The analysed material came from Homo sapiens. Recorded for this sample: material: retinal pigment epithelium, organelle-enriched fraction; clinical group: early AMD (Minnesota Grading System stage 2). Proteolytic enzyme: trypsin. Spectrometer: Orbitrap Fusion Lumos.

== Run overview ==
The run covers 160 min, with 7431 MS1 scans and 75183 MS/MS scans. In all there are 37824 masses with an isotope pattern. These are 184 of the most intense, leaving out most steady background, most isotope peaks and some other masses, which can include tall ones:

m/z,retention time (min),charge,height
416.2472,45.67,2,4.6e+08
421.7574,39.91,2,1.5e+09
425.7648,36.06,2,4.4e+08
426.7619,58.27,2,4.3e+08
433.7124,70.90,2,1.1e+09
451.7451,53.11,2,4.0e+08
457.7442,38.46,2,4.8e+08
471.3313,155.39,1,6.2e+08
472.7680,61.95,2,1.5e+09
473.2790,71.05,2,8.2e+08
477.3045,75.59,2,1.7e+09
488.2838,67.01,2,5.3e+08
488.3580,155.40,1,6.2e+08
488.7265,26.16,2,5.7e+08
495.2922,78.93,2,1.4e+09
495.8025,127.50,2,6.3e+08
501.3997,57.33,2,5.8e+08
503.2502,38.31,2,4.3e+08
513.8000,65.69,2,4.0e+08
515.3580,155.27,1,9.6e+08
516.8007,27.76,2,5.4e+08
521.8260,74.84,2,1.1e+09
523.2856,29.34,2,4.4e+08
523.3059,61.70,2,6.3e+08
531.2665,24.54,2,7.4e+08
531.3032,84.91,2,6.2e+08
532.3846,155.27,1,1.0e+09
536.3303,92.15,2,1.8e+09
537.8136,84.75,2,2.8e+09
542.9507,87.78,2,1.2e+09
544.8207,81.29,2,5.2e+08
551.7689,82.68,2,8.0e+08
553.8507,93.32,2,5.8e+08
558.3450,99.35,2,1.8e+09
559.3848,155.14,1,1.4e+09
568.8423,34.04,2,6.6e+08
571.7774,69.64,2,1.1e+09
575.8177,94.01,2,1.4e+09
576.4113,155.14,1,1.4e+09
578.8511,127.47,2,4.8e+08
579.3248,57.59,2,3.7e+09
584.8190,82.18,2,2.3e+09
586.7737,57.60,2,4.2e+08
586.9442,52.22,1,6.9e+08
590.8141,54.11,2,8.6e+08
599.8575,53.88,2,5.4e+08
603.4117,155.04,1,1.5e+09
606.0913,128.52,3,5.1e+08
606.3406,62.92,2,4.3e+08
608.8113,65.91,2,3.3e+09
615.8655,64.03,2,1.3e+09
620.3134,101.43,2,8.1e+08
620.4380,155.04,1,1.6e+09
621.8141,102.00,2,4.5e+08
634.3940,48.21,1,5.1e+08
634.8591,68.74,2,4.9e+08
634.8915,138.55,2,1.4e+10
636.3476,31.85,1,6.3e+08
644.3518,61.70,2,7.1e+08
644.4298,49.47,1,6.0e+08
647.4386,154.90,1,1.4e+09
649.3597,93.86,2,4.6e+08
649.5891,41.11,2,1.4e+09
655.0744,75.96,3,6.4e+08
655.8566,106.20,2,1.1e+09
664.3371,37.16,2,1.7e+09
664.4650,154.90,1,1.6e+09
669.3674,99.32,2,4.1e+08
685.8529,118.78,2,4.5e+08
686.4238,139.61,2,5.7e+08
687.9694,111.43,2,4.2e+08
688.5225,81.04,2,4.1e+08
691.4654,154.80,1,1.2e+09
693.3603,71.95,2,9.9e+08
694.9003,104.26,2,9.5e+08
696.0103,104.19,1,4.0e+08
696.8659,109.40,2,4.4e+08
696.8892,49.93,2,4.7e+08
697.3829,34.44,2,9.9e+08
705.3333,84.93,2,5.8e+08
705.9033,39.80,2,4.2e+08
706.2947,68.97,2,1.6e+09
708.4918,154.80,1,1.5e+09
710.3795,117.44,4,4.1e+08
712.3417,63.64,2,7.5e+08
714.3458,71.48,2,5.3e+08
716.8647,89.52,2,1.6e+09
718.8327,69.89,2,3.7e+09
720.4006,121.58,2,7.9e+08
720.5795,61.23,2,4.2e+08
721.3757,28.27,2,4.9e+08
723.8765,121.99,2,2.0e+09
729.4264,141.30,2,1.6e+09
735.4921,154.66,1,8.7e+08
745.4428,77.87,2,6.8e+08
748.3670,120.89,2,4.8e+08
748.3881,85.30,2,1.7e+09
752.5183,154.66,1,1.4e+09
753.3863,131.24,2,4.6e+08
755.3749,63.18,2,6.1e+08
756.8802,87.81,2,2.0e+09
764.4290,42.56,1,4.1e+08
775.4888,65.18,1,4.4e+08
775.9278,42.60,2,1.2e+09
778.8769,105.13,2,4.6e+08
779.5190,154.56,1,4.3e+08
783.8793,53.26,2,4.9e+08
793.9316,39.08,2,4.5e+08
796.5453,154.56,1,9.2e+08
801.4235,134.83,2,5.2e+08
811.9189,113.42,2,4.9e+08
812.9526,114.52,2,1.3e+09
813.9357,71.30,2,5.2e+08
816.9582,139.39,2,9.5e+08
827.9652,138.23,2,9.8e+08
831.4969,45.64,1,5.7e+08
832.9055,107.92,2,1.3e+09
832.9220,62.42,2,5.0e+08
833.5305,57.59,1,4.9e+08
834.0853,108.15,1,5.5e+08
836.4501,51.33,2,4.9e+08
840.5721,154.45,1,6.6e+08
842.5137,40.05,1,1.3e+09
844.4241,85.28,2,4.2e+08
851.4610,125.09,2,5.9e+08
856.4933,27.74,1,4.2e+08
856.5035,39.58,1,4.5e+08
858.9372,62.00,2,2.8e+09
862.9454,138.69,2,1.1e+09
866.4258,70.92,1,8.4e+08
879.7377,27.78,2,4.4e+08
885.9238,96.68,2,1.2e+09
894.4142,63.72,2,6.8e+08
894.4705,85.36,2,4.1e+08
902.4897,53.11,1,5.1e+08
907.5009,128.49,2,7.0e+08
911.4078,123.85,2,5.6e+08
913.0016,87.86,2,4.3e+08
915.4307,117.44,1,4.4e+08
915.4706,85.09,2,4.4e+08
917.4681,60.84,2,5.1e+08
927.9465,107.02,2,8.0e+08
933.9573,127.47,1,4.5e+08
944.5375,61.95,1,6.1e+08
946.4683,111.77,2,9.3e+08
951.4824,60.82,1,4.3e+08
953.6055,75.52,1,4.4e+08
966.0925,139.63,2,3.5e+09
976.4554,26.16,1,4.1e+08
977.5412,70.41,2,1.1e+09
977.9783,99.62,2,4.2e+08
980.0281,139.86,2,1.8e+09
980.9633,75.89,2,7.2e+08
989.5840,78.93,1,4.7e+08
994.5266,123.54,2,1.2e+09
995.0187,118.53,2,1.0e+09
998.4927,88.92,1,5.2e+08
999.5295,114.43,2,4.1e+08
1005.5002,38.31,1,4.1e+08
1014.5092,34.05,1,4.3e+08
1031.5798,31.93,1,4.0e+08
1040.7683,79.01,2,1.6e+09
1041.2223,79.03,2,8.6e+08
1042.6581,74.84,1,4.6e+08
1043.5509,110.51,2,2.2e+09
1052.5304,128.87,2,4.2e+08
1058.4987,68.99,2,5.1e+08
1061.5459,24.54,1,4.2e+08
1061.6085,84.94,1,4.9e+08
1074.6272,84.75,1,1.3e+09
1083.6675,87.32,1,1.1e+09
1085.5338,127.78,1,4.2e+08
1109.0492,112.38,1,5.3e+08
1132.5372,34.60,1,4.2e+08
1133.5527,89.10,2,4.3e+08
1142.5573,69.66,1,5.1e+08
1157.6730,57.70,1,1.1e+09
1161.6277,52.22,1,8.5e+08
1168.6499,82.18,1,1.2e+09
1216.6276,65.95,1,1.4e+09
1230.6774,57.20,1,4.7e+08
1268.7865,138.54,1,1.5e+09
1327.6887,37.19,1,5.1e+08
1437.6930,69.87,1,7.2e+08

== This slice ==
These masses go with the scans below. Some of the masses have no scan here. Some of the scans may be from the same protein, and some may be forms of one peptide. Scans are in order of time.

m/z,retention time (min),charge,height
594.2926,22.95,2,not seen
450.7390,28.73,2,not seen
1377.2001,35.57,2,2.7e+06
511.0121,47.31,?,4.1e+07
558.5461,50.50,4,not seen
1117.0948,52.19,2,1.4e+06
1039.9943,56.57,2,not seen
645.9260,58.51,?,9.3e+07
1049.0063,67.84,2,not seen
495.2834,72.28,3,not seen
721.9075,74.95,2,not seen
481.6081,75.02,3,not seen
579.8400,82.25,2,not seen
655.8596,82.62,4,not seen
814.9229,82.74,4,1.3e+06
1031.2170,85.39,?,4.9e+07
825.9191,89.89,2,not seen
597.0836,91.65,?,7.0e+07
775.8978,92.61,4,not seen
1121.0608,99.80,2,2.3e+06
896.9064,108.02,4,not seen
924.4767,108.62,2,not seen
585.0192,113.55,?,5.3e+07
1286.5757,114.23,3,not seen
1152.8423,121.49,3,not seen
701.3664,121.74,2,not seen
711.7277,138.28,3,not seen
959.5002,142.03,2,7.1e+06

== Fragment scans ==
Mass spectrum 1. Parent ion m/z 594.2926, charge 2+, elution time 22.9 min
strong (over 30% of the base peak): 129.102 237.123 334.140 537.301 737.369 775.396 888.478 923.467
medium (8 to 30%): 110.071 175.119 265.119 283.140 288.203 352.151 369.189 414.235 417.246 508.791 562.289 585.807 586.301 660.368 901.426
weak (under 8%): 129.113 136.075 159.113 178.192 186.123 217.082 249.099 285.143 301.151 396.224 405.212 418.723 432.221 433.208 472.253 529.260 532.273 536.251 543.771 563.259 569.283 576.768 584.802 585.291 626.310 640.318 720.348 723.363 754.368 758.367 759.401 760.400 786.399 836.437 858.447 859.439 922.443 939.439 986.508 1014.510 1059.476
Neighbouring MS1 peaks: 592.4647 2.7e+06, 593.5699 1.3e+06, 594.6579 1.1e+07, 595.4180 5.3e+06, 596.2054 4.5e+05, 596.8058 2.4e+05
Assignments: 175.12 y1 +R, 432.22 y3 +QE, 569.28 y4 +H, 640.32 y5 +A, 737.37 y6 +P, 369.19 y6^2+, 836.44 y7 +V, 418.72 y7^2+, 923.47 y8 +S, 543.77 y9^2+ +Y, 265.12 b2 +TY, 352.15 b3 +S, 720.35 y6-NH3, 334.14 b3-H2O, 433.21 b4-H2O, 237.12 a2, 585.29 p-H2O^2+, 563.26 internal PAHQE, 110.07 H immonium, 129.11 R immonium, 136.08 Y immonium
Proposed peptide: TYSVPAHQER
Chance of being right: 99%
Protein: Holocytochrome c-type synthase (HCCS, P53701)
Likely co-fragmented peptide: DGKLDKDEIR, charge 2, m/z 594.81; its peaks: 288.20 y2, 301.15 b3, 414.24 b4, 417.25 y3, 529.26 b5, 532.27 y4, 660.37 y5, 775.40 y6, 888.48 y7, 901.43 b8, 1014.51 b9

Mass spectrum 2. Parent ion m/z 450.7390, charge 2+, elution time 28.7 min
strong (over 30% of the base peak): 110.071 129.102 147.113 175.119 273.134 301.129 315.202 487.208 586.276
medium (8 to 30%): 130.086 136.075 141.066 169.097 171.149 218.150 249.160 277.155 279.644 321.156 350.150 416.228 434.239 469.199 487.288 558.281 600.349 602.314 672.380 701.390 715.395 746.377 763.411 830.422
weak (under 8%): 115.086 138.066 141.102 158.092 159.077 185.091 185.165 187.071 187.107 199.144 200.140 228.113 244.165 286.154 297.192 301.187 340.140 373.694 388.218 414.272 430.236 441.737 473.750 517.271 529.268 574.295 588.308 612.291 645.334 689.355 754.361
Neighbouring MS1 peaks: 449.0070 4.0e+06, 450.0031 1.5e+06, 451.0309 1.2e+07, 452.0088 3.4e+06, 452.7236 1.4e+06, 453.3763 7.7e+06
Assignments: 147.11 y1 +K, 218.15 y2 +A, 315.20 y3 +P, 414.27 y4 +V, 600.35 y5 +W, 763.41 y6 +Y, 301.13 b2 +HY, 487.21 b3 +W, 586.28 b4 +V, 754.36 b6 +PA, 129.10 y1-H2O, 130.09 y1-NH3, 200.14 y2-H2O, 297.19 y3-H2O, 373.69 y6-NH3^2+, 469.20 b3-H2O, 273.13 a2, 558.28 a4, 441.74 p-H2O^2+, 141.10 internal PA-CO, 169.10 internal PA, 286.15 internal WV, 350.15 internal YW, 110.07 H immonium, 136.08 Y immonium
Proposed peptide: HYWVPAK
Chance of being right: 99%
Protein: Acyl-coenzyme A thioesterase 8 (ACOT8, O14734)

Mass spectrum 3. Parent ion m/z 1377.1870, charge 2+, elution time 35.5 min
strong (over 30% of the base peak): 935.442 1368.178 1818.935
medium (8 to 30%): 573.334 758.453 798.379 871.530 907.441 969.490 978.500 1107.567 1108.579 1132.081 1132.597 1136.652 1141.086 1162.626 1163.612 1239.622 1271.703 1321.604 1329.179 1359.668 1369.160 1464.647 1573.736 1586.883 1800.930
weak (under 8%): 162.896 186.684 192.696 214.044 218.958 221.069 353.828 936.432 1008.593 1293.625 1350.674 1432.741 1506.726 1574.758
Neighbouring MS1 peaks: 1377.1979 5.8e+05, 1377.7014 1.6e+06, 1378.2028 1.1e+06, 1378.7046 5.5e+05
Assignments: 573.33 y5, 758.45 y7 +GK, 871.53 y8 +I, 1008.59 y9 +H, 1136.65 y10 +Q, 1818.94 y17, 978.50 y18^2+ +H, 1141.09 y21^2+ +PVE, 798.38 b8, 935.44 b9 +H, 1464.65 b15, 1271.70 y11-H2O, 1800.93 y17-H2O, 969.49 y18-H2O^2+, 1132.08 y21-H2O^2+, 907.44 a9, 1368.18 p-H2O^2+
Proposed peptide: GVAMNPVEHPFGGGNH[+15.9949]QHIGKPSTIR
Chance of being right: 20%
Other contenders: GVAMNPVEHP[+15.9949]FGGGNHQHIGKPSTIR, probability 15%
Localization is not certain.
Protein: Large ribosomal subunit protein uL2 (RPL8, P62917), if the peptide is right

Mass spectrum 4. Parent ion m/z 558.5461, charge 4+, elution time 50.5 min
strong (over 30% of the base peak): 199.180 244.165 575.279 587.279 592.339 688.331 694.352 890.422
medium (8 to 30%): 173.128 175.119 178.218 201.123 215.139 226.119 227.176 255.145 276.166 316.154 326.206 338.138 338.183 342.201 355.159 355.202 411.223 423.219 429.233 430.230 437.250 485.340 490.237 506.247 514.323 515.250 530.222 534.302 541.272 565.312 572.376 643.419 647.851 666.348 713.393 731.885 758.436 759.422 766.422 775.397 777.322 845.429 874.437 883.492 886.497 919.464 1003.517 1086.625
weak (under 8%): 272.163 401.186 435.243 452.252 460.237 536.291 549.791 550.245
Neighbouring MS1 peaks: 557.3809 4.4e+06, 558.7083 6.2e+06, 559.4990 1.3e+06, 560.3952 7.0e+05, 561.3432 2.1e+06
Assignments: 244.17 y2 +PK, 485.34 y4 +LK, 572.38 y5 +S, 643.42 y6 +A, 215.14 y6^3+, 758.44 y7 +D, 886.50 y8 +Q, 1086.63 y10 +SL, 592.34 y11^2+ +P, 201.12 b2 +SI, 338.18 b3 +H, 437.25 b4 +V, 565.31 b5 +Q, 694.35 b6 +E, 919.46 b8 +PQ, 460.24 b8^2+, 435.24 y8-NH3^2+, 647.85 y12-H2O^2+, 173.13 a2, 355.16 internal QEP
Proposed peptide: SIHVQEPQEPSLQDASLKPK
Chance of being right: 99%
Protein: Bridge-like lipid transfer protein family member 1 (BLTP1, Q2LD37)

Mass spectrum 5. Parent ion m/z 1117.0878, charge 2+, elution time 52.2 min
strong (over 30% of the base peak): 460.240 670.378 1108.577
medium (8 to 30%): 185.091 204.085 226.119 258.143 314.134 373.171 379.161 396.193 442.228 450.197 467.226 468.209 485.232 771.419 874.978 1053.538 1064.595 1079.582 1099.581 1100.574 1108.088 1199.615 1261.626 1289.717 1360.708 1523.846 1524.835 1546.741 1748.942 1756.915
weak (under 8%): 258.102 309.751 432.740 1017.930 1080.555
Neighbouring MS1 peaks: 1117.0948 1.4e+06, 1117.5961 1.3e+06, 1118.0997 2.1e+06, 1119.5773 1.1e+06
Assignments: 460.24 y4, 670.38 y6 +PL, 771.42 y7 +T, 1199.62 y11, 1523.85 y14 +PVK, 1748.94 y16 +PQ, 874.98 y16^2+, 226.12 b2 +QP, 485.23 b5 +STA, 258.14 y2-H2O, 442.23 y4-H2O, 1053.54 y10-NH3, 396.19 b4-H2O, 467.23 b5-H2O, 468.21 b5-NH3, 1756.92 b17-NH3, 1108.09 p-H2O^2+, 1108.58 p-NH3^2+, 185.09 internal PS, 314.13 internal PSE, 373.17 internal KED
Proposed peptide: QPSTAPQPVKEDIATPLPSEK
Chance of being right: 90%
Protein: Bridge-like lipid transfer protein family member 1 (BLTP1, Q2LD37)

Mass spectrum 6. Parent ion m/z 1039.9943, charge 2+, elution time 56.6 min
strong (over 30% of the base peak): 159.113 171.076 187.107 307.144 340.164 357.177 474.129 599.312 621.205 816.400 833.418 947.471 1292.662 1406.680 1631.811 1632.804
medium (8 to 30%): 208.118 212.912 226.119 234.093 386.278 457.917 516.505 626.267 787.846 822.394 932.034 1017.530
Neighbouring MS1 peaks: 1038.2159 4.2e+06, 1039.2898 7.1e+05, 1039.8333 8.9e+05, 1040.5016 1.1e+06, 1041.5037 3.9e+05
Assignments: 599.31 y5, 833.42 y7 +SF, 1017.53 y9 +AL, 1292.66 y12 +STS, 1406.68 y13 +N, 1631.81 y15 +PQ, 816.40 y15^2+, 187.11 b2 +SV, 159.11 a2, 1632.80 y15 isotope
Proposed peptide: SVC[+57.0215]TPQNSTSALSFHDLSK
Chance of being right: 90%
Protein: Bridge-like lipid transfer protein family member 1 (BLTP1, Q2LD37)

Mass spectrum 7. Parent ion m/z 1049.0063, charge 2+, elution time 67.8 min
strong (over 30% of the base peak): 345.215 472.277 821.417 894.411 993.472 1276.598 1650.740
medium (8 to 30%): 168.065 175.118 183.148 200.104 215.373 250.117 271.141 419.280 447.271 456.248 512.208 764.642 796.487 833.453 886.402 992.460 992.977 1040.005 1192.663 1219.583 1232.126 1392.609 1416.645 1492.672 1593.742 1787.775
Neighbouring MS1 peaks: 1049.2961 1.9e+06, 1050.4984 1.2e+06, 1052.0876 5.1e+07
Assignments: 175.12 y1 +R, 833.45 y7, 993.47 y8 +C[+57.0215], 1219.58 y10 +PE, 1276.60 y11 +G, 1492.67 y13 +TD, 1593.74 y14 +T, 1650.74 y15 +G, 1787.78 y16 +H, 894.41 y16^2+, 992.46 y18^2+ +PV, 447.27 b4, 821.42 b8, 183.15 a2, 1040.01 p-H2O^2+
Proposed peptide: LPVHGTTDGPEC[+57.0215]PTAFLER
Chance of being right: 99%
Protein: Bridge-like lipid transfer protein family member 1 (BLTP1, Q2LD37)

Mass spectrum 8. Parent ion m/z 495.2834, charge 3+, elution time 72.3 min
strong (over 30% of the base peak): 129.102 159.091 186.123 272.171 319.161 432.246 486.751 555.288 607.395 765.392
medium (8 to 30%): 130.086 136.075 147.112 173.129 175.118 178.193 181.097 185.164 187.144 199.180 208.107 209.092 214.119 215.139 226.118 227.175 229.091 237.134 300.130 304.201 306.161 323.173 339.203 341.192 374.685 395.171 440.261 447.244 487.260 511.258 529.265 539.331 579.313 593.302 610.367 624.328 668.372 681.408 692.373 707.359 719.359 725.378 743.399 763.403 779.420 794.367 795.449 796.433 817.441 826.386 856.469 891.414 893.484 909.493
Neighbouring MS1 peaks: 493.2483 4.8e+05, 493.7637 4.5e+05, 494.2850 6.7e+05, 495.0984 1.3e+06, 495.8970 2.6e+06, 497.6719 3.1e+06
Assignments: none made
Proposed peptide: unidentified

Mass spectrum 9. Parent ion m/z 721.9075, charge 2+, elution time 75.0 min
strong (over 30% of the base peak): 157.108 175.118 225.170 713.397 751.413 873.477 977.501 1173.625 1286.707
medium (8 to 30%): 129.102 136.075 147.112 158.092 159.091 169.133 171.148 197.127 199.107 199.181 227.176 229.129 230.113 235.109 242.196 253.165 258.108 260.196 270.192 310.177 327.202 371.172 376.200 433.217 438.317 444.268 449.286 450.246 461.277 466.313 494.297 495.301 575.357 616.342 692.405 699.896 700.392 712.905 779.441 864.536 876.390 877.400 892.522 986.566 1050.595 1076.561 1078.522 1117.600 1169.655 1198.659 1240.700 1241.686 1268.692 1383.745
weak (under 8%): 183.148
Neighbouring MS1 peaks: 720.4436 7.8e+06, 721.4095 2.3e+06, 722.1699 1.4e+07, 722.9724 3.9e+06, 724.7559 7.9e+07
Assignments: 175.12 y1 +R, 450.25 y4 +GFA, 751.41 y7 +SIT, 977.50 y9 +PE, 1076.56 y10 +V, 1173.63 y11 +P, 1286.71 y12 +L, 270.19 b2 +RL, 466.31 b4 +PV, 692.41 b6 +PE, 779.44 b7 +S, 892.52 b8 +I, 1050.60 b10 +TG, 1268.69 b12 +FA, 157.11 y1-H2O, 158.09 y1-NH3, 229.13 y2-NH3, 376.20 y3-NH3, 433.22 y4-NH3, 253.17 b2-NH3, 449.29 b4-NH3, 242.20 a2, 438.32 a4, 1240.70 a12, 712.91 p-H2O^2+, 713.40 p-NH3^2+, 169.13 internal PV-CO, 197.13 internal PV
Proposed peptide: RLPVPESITGFAR
Chance of being right: 99%
Protein: CDGSH iron-sulfur domain-containing protein 2 (CISD2, Q8N5K1)

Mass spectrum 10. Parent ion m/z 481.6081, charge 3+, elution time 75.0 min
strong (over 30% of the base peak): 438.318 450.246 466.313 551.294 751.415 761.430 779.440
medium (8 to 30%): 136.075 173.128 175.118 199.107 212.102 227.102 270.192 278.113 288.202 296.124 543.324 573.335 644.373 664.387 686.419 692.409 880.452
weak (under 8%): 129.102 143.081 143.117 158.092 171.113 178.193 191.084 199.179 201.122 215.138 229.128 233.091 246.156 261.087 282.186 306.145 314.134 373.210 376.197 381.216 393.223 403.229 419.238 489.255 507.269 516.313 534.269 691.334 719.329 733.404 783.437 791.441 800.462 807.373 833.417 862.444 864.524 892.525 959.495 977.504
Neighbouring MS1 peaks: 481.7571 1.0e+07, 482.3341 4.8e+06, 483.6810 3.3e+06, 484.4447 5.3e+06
The same neutral mass as scan 9, at another charge and at about the same time. The peaks in common include scan 9's b4, b6, b7, b8, y1, y4, y7 and y9.
Assignments: 175.12 y1 +R, 246.16 y2 +A, 393.22 y3 +F, 450.25 y4 +G, 551.29 y5 +T, 751.42 y7 +SI, 880.45 y8 +E, 977.50 y9 +P, 489.26 y9^2+, 270.19 b2 +RL, 466.31 b4 +PV, 282.19 b5^2+ +P, 692.41 b6 +E, 779.44 b7 +S, 892.53 b8 +I, 158.09 y1-NH3, 229.13 y2-NH3, 376.20 y3-NH3, 534.27 y5-NH3, 733.40 y7-H2O, 862.44 y8-H2O, 959.50 y9-H2O, 761.43 b7-H2O, 381.22 b7-H2O^2+, 438.32 a4, 864.52 a8, 173.13 internal SI-CO, 199.11 internal PE-CO, 201.12 internal SI, 215.14 internal IT, 227.10 internal PE, 296.12 internal PES-H2O, 306.15 internal TGF, 314.13 internal PES
Proposed peptide: RLPVPESITGFAR
Chance of being right: 99%
Protein: CDGSH iron-sulfur domain-containing protein 2 (CISD2, Q8N5K1)

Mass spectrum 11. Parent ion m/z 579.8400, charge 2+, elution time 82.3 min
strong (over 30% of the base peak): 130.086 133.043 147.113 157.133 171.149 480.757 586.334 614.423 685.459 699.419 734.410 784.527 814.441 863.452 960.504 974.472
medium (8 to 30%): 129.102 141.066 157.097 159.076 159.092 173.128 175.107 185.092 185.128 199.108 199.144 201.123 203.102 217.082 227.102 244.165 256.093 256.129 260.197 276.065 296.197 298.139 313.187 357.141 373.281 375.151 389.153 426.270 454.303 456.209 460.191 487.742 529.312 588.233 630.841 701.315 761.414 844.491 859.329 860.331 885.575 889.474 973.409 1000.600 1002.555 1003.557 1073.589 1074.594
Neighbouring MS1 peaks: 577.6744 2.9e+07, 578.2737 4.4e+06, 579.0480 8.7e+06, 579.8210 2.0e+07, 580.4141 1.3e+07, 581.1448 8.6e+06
Assignments: 147.11 y1 +K, 260.20 y2 +I, 373.28 y3 +L, 614.42 y6 +GLA, 685.46 y7 +A, 784.53 y8 +V, 885.58 y9 +T, 1000.60 y10 +D, 159.08 b2 +GT, 375.15 b4 +DT, 129.10 y1-H2O, 130.09 y1-NH3, 141.07 b2-H2O, 256.09 b3-H2O, 357.14 b4-H2O, 456.21 b5-H2O, 313.19 internal AGLA
Proposed peptide: GTDTVAGLALIK
Chance of being right: 99%
Protein: Nicotinamide phosphoribosyltransferase (NAMPT, P43490)
Likely co-fragmented peptide: ALC[+57.0215]DLGPWVK, charge 2, m/z 579.80; its peaks: 185.13 b2, 529.31 y4, 586.33 y5, 699.42 y6, 814.44 y7, 974.47 y8

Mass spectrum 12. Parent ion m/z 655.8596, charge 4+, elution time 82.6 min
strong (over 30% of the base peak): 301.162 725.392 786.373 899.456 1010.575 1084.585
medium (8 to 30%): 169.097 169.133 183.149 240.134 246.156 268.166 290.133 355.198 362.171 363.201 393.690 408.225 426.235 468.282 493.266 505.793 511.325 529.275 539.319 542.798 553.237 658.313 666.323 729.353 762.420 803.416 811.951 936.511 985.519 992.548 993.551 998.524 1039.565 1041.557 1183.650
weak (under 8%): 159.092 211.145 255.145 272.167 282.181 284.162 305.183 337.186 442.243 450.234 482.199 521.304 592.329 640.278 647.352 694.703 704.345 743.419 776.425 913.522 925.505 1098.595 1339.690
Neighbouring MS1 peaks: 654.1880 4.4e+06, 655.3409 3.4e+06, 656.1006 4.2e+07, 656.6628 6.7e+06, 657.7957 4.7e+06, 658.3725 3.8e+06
Assignments: 305.18 y3 +ASK, 442.24 y4 +H, 529.28 y5 +S, 658.31 y6 +E, 729.35 y7 +A, 786.37 y8 +G, 393.69 y8^2+, 899.46 y9 +L, 450.23 y9^2+, 998.52 y10 +V, 1339.69 y15, 1041.56 y22^2+, 694.70 y22^3+, 169.10 b2 +AP, 268.17 b3 +V, 355.20 b4 +S, 426.24 b5 +A, 539.32 b6 +L, 762.42 b17^2+, 811.95 b18^2+ +V, 337.19 b4-H2O, 408.23 b5-H2O, 521.30 b6-H2O, 511.33 a6, 183.15 internal LP-CO, 211.15 internal LP, 282.18 internal ALP, 284.16 internal PVS, 468.28 internal PVSAL
Proposed peptide: APVSALPLAPNHLGGGAVVLGAESHASK
Chance of being right: 99%
Protein: Syntaxin-5 (STX5, Q13190)

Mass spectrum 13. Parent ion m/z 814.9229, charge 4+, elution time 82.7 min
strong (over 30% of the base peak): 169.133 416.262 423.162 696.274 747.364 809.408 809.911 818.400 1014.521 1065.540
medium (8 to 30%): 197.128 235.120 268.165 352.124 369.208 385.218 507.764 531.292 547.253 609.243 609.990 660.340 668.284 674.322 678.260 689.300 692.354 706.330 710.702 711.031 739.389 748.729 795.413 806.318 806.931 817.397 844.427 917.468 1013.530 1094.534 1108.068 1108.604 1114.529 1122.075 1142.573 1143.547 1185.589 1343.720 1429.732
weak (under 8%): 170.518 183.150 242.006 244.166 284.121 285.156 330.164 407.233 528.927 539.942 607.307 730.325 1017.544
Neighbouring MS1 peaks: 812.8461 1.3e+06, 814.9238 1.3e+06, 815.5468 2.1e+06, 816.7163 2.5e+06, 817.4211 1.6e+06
Assignments: 416.26 y4, 531.29 y5 +D, 660.34 y6 +E, 747.36 y7 +S, 818.40 y8 +A, 917.47 y9 +V, 1014.52 y10 +P, 507.76 y10^2+, 1429.73 y15, 385.22 b3 +RLD, 689.30 b6 +SC[+57.0215]G, 817.40 b7 +K, 607.31 b11^2+, 692.35 b13^2+ +GL, 809.41 b15^2+ +PH, 539.94 b15^3+, 609.99 b17^3+ +PL, 1065.54 b21^2+, 710.70 b21^3+, 1122.08 b22^2+ +L, 730.33 y7-NH3, 1013.53 y21-H2O^2+, 169.13 internal PV-CO, 197.13 internal PV, 235.12 internal PH, 268.17 internal GLP, 284.12 internal PGE, 711.03 b21^3+ isotope, 809.91 b15^2+ isotope
Proposed peptide: RLDSC[+57.0215]GKPGELGLPHPLSTGGLPVASEDGALR
Chance of being right: 90%
Protein: Solute carrier family 41 member 3 (SLC41A3, Q96GZ6)

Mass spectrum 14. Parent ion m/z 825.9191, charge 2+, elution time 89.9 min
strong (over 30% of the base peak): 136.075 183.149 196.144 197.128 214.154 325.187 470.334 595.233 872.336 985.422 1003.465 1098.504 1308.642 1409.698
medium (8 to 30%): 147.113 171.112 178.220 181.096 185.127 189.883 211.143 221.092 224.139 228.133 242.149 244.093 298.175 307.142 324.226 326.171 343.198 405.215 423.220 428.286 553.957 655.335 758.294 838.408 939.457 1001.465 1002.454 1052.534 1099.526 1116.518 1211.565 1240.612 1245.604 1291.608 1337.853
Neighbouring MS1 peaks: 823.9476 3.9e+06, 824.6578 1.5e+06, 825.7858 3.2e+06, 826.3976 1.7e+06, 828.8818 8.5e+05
Assignments: 147.11 y1 +K, 307.14 y2 +C[+57.0215], 595.23 y4 +C[+57.0215]Q, 758.29 y5 +Y, 872.34 y6 +N, 985.42 y7 +L, 1098.50 y8 +L, 1308.64 y10 +PL, 1409.70 y11 +T, 242.15 b2 +QI, 343.20 b3 +T, 1291.61 y10-NH3, 224.14 b2-H2O, 325.19 b3-H2O, 326.17 b3-NH3, 423.22 b4-NH3, 214.15 a2, 183.15 internal PL-CO, 211.14 internal PL, 228.13 internal LN, 324.23 internal PLL, 136.08 Y immonium
Proposed peptide: QITPLLLNYC[+57.0215]QC[+57.0215]K
Chance of being right: 99%
Protein: AH receptor-interacting protein (AIP, O00170)

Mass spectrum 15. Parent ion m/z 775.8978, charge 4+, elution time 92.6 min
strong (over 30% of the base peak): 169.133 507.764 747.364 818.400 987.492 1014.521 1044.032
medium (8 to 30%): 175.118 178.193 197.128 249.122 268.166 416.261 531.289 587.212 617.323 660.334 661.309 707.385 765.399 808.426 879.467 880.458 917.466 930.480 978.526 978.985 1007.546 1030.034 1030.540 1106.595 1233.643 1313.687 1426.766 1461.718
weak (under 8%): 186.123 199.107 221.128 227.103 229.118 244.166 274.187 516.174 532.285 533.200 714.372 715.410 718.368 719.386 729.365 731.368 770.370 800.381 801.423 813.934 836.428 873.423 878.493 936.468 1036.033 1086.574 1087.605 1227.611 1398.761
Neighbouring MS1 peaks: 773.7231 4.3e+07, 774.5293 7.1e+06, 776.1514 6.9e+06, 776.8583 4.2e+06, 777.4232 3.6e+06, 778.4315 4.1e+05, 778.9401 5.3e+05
Against scan 13, this peptide measures about 156.10 Da lighter. The peaks in common include that scan's y4, y5, y6, y7, y8, y9, y10 and y10^2+. Moved by the same mass, divided by the ion's charge: scan 13's b3 to 229.12 (b2 here), b6 to 533.20 (b5 here), b7 to 661.31 (b6 here), b15^2+ to 731.37 (b14^2+ here), b21^2+ to 987.49 (b20^2+ here).
Assignments: 175.12 y1 +R, 416.26 y4 +GAL, 531.29 y5 +D, 660.33 y6 +E, 747.36 y7 +S, 818.40 y8 +A, 917.47 y9 +V, 1014.52 y10 +P, 507.76 y10^2+, 229.12 b2 +LD, 533.20 b5 +SC[+57.0215]G, 661.31 b6 +K, 1227.61 b12, 1461.72 b14 +PH, 731.37 b14^2+, 836.43 b16^2+ +PL, 930.48 b18^2+ +ST, 987.49 b20^2+ +GG, 1044.03 b21^2+ +L, 729.37 y7-H2O, 800.38 y8-H2O, 880.46 y18-NH3^2+, 978.99 b20-NH3^2+, 169.13 internal PV-CO, 186.12 internal GK, 197.13 internal PV, 268.17 internal GLP, 532.29 internal PHPLS
Proposed peptide: LDSC[+57.0215]GKPGELGLPHPLSTGGLPVASEDGALR
Chance of being right: 99%
Protein: Solute carrier family 41 member 3 (SLC41A3, Q96GZ6)

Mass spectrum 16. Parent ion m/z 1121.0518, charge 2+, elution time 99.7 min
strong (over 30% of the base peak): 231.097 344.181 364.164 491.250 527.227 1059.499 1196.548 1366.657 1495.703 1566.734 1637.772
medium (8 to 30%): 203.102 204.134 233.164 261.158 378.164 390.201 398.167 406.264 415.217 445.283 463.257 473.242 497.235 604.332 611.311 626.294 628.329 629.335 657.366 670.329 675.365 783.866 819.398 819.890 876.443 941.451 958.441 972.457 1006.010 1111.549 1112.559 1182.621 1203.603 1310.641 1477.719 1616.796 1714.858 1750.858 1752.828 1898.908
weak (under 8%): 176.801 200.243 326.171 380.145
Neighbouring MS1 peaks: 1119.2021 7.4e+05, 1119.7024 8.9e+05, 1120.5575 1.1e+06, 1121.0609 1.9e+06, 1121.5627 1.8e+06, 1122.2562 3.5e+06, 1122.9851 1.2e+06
Assignments: 204.13 y2 +GK, 364.16 y3 +C[+57.0215], 527.23 y4 +Y, 626.29 y5 +V, 958.44 y8 +GQF, 1059.50 y9 +T, 1196.55 y10 +H, 1366.66 y12 +GI, 1495.70 y13 +E, 1566.73 y14 +A, 783.87 y14^2+, 1637.77 y15 +A, 819.40 y15^2+, 1750.86 y16 +I, 1006.01 y18^2+ +LF, 231.10 b2 +TE, 344.18 b3 +L, 491.25 b4 +F, 604.33 b5 +I, 675.37 b6 +A, 1182.62 b11, 1714.86 b16, 326.17 b3-H2O, 473.24 b4-H2O, 657.37 b6-H2O, 203.10 a2, 463.26 a4, 233.16 internal LF-CO, 261.16 internal LF, 390.20 internal ELF, 445.28 internal LFIA
Proposed peptide: TELFIAAEGIHTGQFVYC[+57.0215]GK
Chance of being right: 99%
Protein: Large ribosomal subunit protein uL2 (RPL8, P62917)

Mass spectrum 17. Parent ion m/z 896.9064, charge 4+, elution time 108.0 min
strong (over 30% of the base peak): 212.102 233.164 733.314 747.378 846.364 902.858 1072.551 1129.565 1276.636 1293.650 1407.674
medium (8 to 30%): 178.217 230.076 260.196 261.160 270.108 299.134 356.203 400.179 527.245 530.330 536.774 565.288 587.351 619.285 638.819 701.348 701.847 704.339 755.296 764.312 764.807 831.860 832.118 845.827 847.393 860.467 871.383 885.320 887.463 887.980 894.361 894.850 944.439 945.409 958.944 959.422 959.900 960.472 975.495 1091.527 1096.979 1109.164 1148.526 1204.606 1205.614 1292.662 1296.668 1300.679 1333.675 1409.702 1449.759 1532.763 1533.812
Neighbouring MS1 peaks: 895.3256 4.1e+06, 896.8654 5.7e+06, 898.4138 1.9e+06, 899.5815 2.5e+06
Assignments: 530.33 y5, 587.35 y6 +G, 747.38 y7 +C[+57.0215], 860.47 y8 +I, 975.50 y9 +D, 1072.55 y10 +P, 536.77 y10^2+, 1129.57 y11 +G, 565.29 y11^2+, 1276.64 y12 +F, 638.82 y12^2+, 1407.67 y13 +M, 704.34 y13^2+, 261.16 b2 +LF, 233.16 a2, 212.10 internal GPG, 270.11 internal GPD, 299.13 internal PNS, 527.25 internal PNSLD
Proposed peptide: LFPNSLDQTDMHGDSEYNIMFGPDIC[+57.0215]GPGTKK
Chance of being right: 90%
Protein: Calreticulin (CALR, P27797)

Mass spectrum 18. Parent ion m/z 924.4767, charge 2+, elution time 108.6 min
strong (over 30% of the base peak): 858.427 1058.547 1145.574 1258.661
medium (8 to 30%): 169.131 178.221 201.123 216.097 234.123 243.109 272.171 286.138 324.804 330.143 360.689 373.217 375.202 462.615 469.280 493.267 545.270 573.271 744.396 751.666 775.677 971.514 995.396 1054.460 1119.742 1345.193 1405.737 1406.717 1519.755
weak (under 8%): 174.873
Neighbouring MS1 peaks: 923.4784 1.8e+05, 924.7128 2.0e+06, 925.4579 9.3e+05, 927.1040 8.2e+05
Assignments: 272.17 y2 +PR, 373.22 y3 +T, 744.40 y6 +EEI, 858.43 y7 +N, 971.51 y8 +I, 1058.55 y9 +S, 1145.57 y10 +S, 1258.66 y11 +L, 1405.74 y12 +F, 1519.76 y13 +N, 201.12 b2 +IS, 469.28 y4-NH3, 573.27 b5-NH3, 216.10 internal SQ, 243.11 internal QN, 375.20 internal NFL
Proposed peptide: ISQNFLSSINEEITPR
Chance of being right: 99%
Protein: Breakpoint cluster region protein (BCR, P11274)

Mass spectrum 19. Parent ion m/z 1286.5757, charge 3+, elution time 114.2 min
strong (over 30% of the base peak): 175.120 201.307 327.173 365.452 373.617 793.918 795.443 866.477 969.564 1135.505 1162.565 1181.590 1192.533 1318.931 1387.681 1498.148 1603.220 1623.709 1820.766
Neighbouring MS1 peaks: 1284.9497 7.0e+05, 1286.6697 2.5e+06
Assignments: none made
Proposed peptide: unidentified

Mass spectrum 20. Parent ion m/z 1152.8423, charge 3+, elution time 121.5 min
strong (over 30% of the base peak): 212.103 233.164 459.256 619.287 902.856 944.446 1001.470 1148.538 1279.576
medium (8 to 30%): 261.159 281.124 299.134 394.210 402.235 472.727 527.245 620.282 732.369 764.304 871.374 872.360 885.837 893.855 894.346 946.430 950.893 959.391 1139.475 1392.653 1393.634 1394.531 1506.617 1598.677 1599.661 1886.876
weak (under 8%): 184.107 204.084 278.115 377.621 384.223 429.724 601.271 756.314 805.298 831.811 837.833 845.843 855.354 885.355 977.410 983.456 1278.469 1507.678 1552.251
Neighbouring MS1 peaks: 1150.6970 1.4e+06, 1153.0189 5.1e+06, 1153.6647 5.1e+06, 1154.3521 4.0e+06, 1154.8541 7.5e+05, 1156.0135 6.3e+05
Relative to scan 17, the neutral mass is about 128.09 Da lighter. Shared peaks include that scan's b2. Shifted by that mass: that scan's y5 to 402.24 (y4 here), y6 to 459.26 (y5 here), y7 to 619.29 (y6 here), y8 to 732.37 (y7 here), y10 to 944.45 (y9 here).
Assignments: 402.24 y4, 459.26 y5 +G, 619.29 y6 +C[+57.0215], 732.37 y7 +I, 944.45 y9 +PD, 472.73 y9^2+, 1001.47 y10 +G, 1148.54 y11 +F, 1279.58 y12 +M, 1392.65 y13 +I, 1598.68 y29^2+, 261.16 b2 +LF, 384.22 y4-H2O, 601.27 y6-H2O, 983.46 y10-H2O, 233.16 a2, 184.11 internal PN-CO, 212.10 internal PN, 278.12 internal YN, 281.12 internal PNS-H2O, 299.13 internal PNS, 527.25 internal PNSLD
Proposed peptide: LFPNSLDQTDMHGDSEYNIMFGPDIC[+57.0215]GPGTK
Chance of being right: 90%
Protein: Calreticulin (CALR, P27797)

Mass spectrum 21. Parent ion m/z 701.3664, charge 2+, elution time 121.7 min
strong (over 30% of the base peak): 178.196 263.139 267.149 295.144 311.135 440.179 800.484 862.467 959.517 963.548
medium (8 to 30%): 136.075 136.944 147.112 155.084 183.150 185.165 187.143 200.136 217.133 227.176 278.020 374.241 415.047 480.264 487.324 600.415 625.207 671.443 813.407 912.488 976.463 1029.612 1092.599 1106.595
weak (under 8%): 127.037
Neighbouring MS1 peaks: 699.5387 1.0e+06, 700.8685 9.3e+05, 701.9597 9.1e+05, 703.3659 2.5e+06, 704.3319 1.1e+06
Assignments: 147.11 y1 +K, 487.32 y4 +QVL, 862.47 y7 +PDY, 959.52 y8 +P, 480.26 y8^2+, 1106.60 y9 +F, 295.14 b2 +FF, 267.15 a2, 136.08 Y immonium
Proposed peptide: FFFPPDYQVLK isolated at M+1
Chance of being right: 99%
Protein: Bridge-like lipid transfer protein family member 1 (BLTP1, Q2LD37)

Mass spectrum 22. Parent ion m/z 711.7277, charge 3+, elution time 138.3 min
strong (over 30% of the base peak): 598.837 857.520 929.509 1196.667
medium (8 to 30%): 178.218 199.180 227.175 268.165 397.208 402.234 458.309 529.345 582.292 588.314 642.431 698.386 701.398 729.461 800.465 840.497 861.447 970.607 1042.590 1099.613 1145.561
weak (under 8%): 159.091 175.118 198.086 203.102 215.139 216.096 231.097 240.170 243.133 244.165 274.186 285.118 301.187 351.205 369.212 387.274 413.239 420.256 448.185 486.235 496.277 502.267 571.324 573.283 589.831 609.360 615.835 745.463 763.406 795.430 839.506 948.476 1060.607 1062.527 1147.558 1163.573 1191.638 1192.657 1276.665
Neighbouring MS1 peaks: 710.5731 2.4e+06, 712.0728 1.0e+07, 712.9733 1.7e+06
Assignments: 175.12 y1 +R, 274.19 y2 +V, 387.27 y3 +I, 458.31 y4 +A, 529.35 y5 +A, 642.43 y6 +L, 729.46 y7 +S, 857.52 y8 +Q, 970.61 y9 +I, 698.39 b6, 861.45 b7 +Y, 948.48 b8 +S, 1062.53 b9 +N, 1163.57 b10 +T, 582.29 b10^2+, 1276.67 b11 +I, 839.51 y8-H2O, 840.50 y8-NH3, 420.26 y8-H2O^2+, 1145.56 b10-H2O, 573.28 b10-H2O^2+
Proposed peptide: [-17.0265]-QYKPVVYSNTIQSLAAIVR
Chance of being right: 99%
Protein: Guanine nucleotide-binding protein G(o) subunit alpha (GNAO1, P09471)

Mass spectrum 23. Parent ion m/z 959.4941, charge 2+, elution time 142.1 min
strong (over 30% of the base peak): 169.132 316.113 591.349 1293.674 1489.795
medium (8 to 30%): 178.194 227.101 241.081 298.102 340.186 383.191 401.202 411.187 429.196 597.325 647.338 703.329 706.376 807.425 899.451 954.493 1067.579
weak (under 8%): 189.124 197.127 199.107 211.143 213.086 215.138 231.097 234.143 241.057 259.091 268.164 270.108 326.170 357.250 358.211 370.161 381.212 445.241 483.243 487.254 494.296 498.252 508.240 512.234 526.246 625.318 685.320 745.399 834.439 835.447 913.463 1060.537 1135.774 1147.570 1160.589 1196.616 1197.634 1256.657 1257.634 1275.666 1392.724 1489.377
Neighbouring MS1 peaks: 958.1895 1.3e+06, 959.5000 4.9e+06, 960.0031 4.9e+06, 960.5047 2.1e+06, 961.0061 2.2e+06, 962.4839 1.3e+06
Assignments: 234.14 y2 +SK, 381.21 y3 +F, 494.30 y4 +L, 591.35 y5 +P, 706.38 y6 +D, 807.43 y7 +T, 954.49 y8 +F, 1067.58 y9 +L, 1196.62 y10 +E, 1293.67 y11 +P, 647.34 y11^2+, 1392.72 y12 +V, 1489.80 y13 +P, 745.40 y13^2+, 259.09 b2 +EE, 316.11 b3 +G, 429.20 b4 +L, 526.25 b5 +P, 625.32 b6 +V, 1275.67 y11-H2O, 241.08 b2-H2O, 298.10 b3-H2O, 411.19 b4-H2O, 508.24 b5-H2O, 231.10 a2, 401.20 a4, 498.25 a5, 597.33 a6, 169.13 internal PV-CO, 197.13 internal PV, 199.11 internal PE-CO, 211.14 internal LP, 213.09 internal DP, 227.10 internal PE, 268.16 internal GLP, 326.17 internal VPE, 340.19 internal PEL, 358.21 internal PLF, 445.24 internal PLFS, 487.25 internal PELF, 703.33 internal PELFTD
Proposed peptide: EEGLPVPELFTDPLFSK
Chance of being right: 99%
Protein: Peroxisomal carnitine O-octanoyltransferase (CROT, Q9UKG9)

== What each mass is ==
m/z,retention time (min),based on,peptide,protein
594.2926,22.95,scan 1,TYSVPAHQER,HCCS
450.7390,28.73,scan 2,HYWVPAK,ACOT8
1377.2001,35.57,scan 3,GVAMNPVEHPFGGGNH[+15.9949]QHIGKPSTIR (only a guess),"RPL8, if the peptide is right"
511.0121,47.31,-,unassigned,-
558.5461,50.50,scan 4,SIHVQEPQEPSLQDASLKPK,BLTP1
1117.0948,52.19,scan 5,QPSTAPQPVKEDIATPLPSEK,BLTP1
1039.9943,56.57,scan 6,SVC[+57.0215]TPQNSTSALSFHDLSK,BLTP1
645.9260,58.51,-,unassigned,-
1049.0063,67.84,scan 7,LPVHGTTDGPEC[+57.0215]PTAFLER,BLTP1
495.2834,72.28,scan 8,unassigned,-
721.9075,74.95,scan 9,RLPVPESITGFAR,CISD2
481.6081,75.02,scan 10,RLPVPESITGFAR,CISD2
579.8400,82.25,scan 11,GTDTVAGLALIK,NAMPT
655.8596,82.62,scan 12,APVSALPLAPNHLGGGAVVLGAESHASK,STX5
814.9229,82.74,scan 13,RLDSC[+57.0215]GKPGELGLPHPLSTGGLPVASEDGALR,SLC41A3
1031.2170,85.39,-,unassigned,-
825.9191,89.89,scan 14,QITPLLLNYC[+57.0215]QC[+57.0215]K,AIP
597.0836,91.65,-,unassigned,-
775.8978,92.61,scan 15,LDSC[+57.0215]GKPGELGLPHPLSTGGLPVASEDGALR,SLC41A3
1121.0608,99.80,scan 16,TELFIAAEGIHTGQFVYC[+57.0215]GK,RPL8
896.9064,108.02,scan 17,LFPNSLDQTDMHGDSEYNIMFGPDIC[+57.0215]GPGTKK,CALR
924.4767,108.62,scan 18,ISQNFLSSINEEITPR,BCR
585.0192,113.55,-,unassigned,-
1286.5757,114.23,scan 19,unassigned,-
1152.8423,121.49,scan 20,LFPNSLDQTDMHGDSEYNIMFGPDIC[+57.0215]GPGTK,CALR
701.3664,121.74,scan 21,FFFPPDYQVLK isolated at M+1,BLTP1
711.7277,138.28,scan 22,[-17.0265]-QYKPVVYSNTIQSLAAIVR,GNAO1
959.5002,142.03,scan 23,EEGLPVPELFTDPLFSK,CROT

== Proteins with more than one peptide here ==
- Scans 4, 5, 6, 7 and 21: 5 peptides of Bridge-like lipid transfer protein family member 1 (BLTP1, Q2LD37). These scans cover residues 357-367, 823-841, 2528-2546, 2929-2949 and 4821-4840 of its 5005 residues.
- Scans 13 and 15: 2 peptides of Solute carrier family 41 member 3 (SLC41A3, Q96GZ6). These scans cover residues 10-41 of its 507 residues.
- Scans 17 and 20: 2 peptides of Calreticulin (CALR, P27797). These scans cover residues 112-143 of its 417 residues.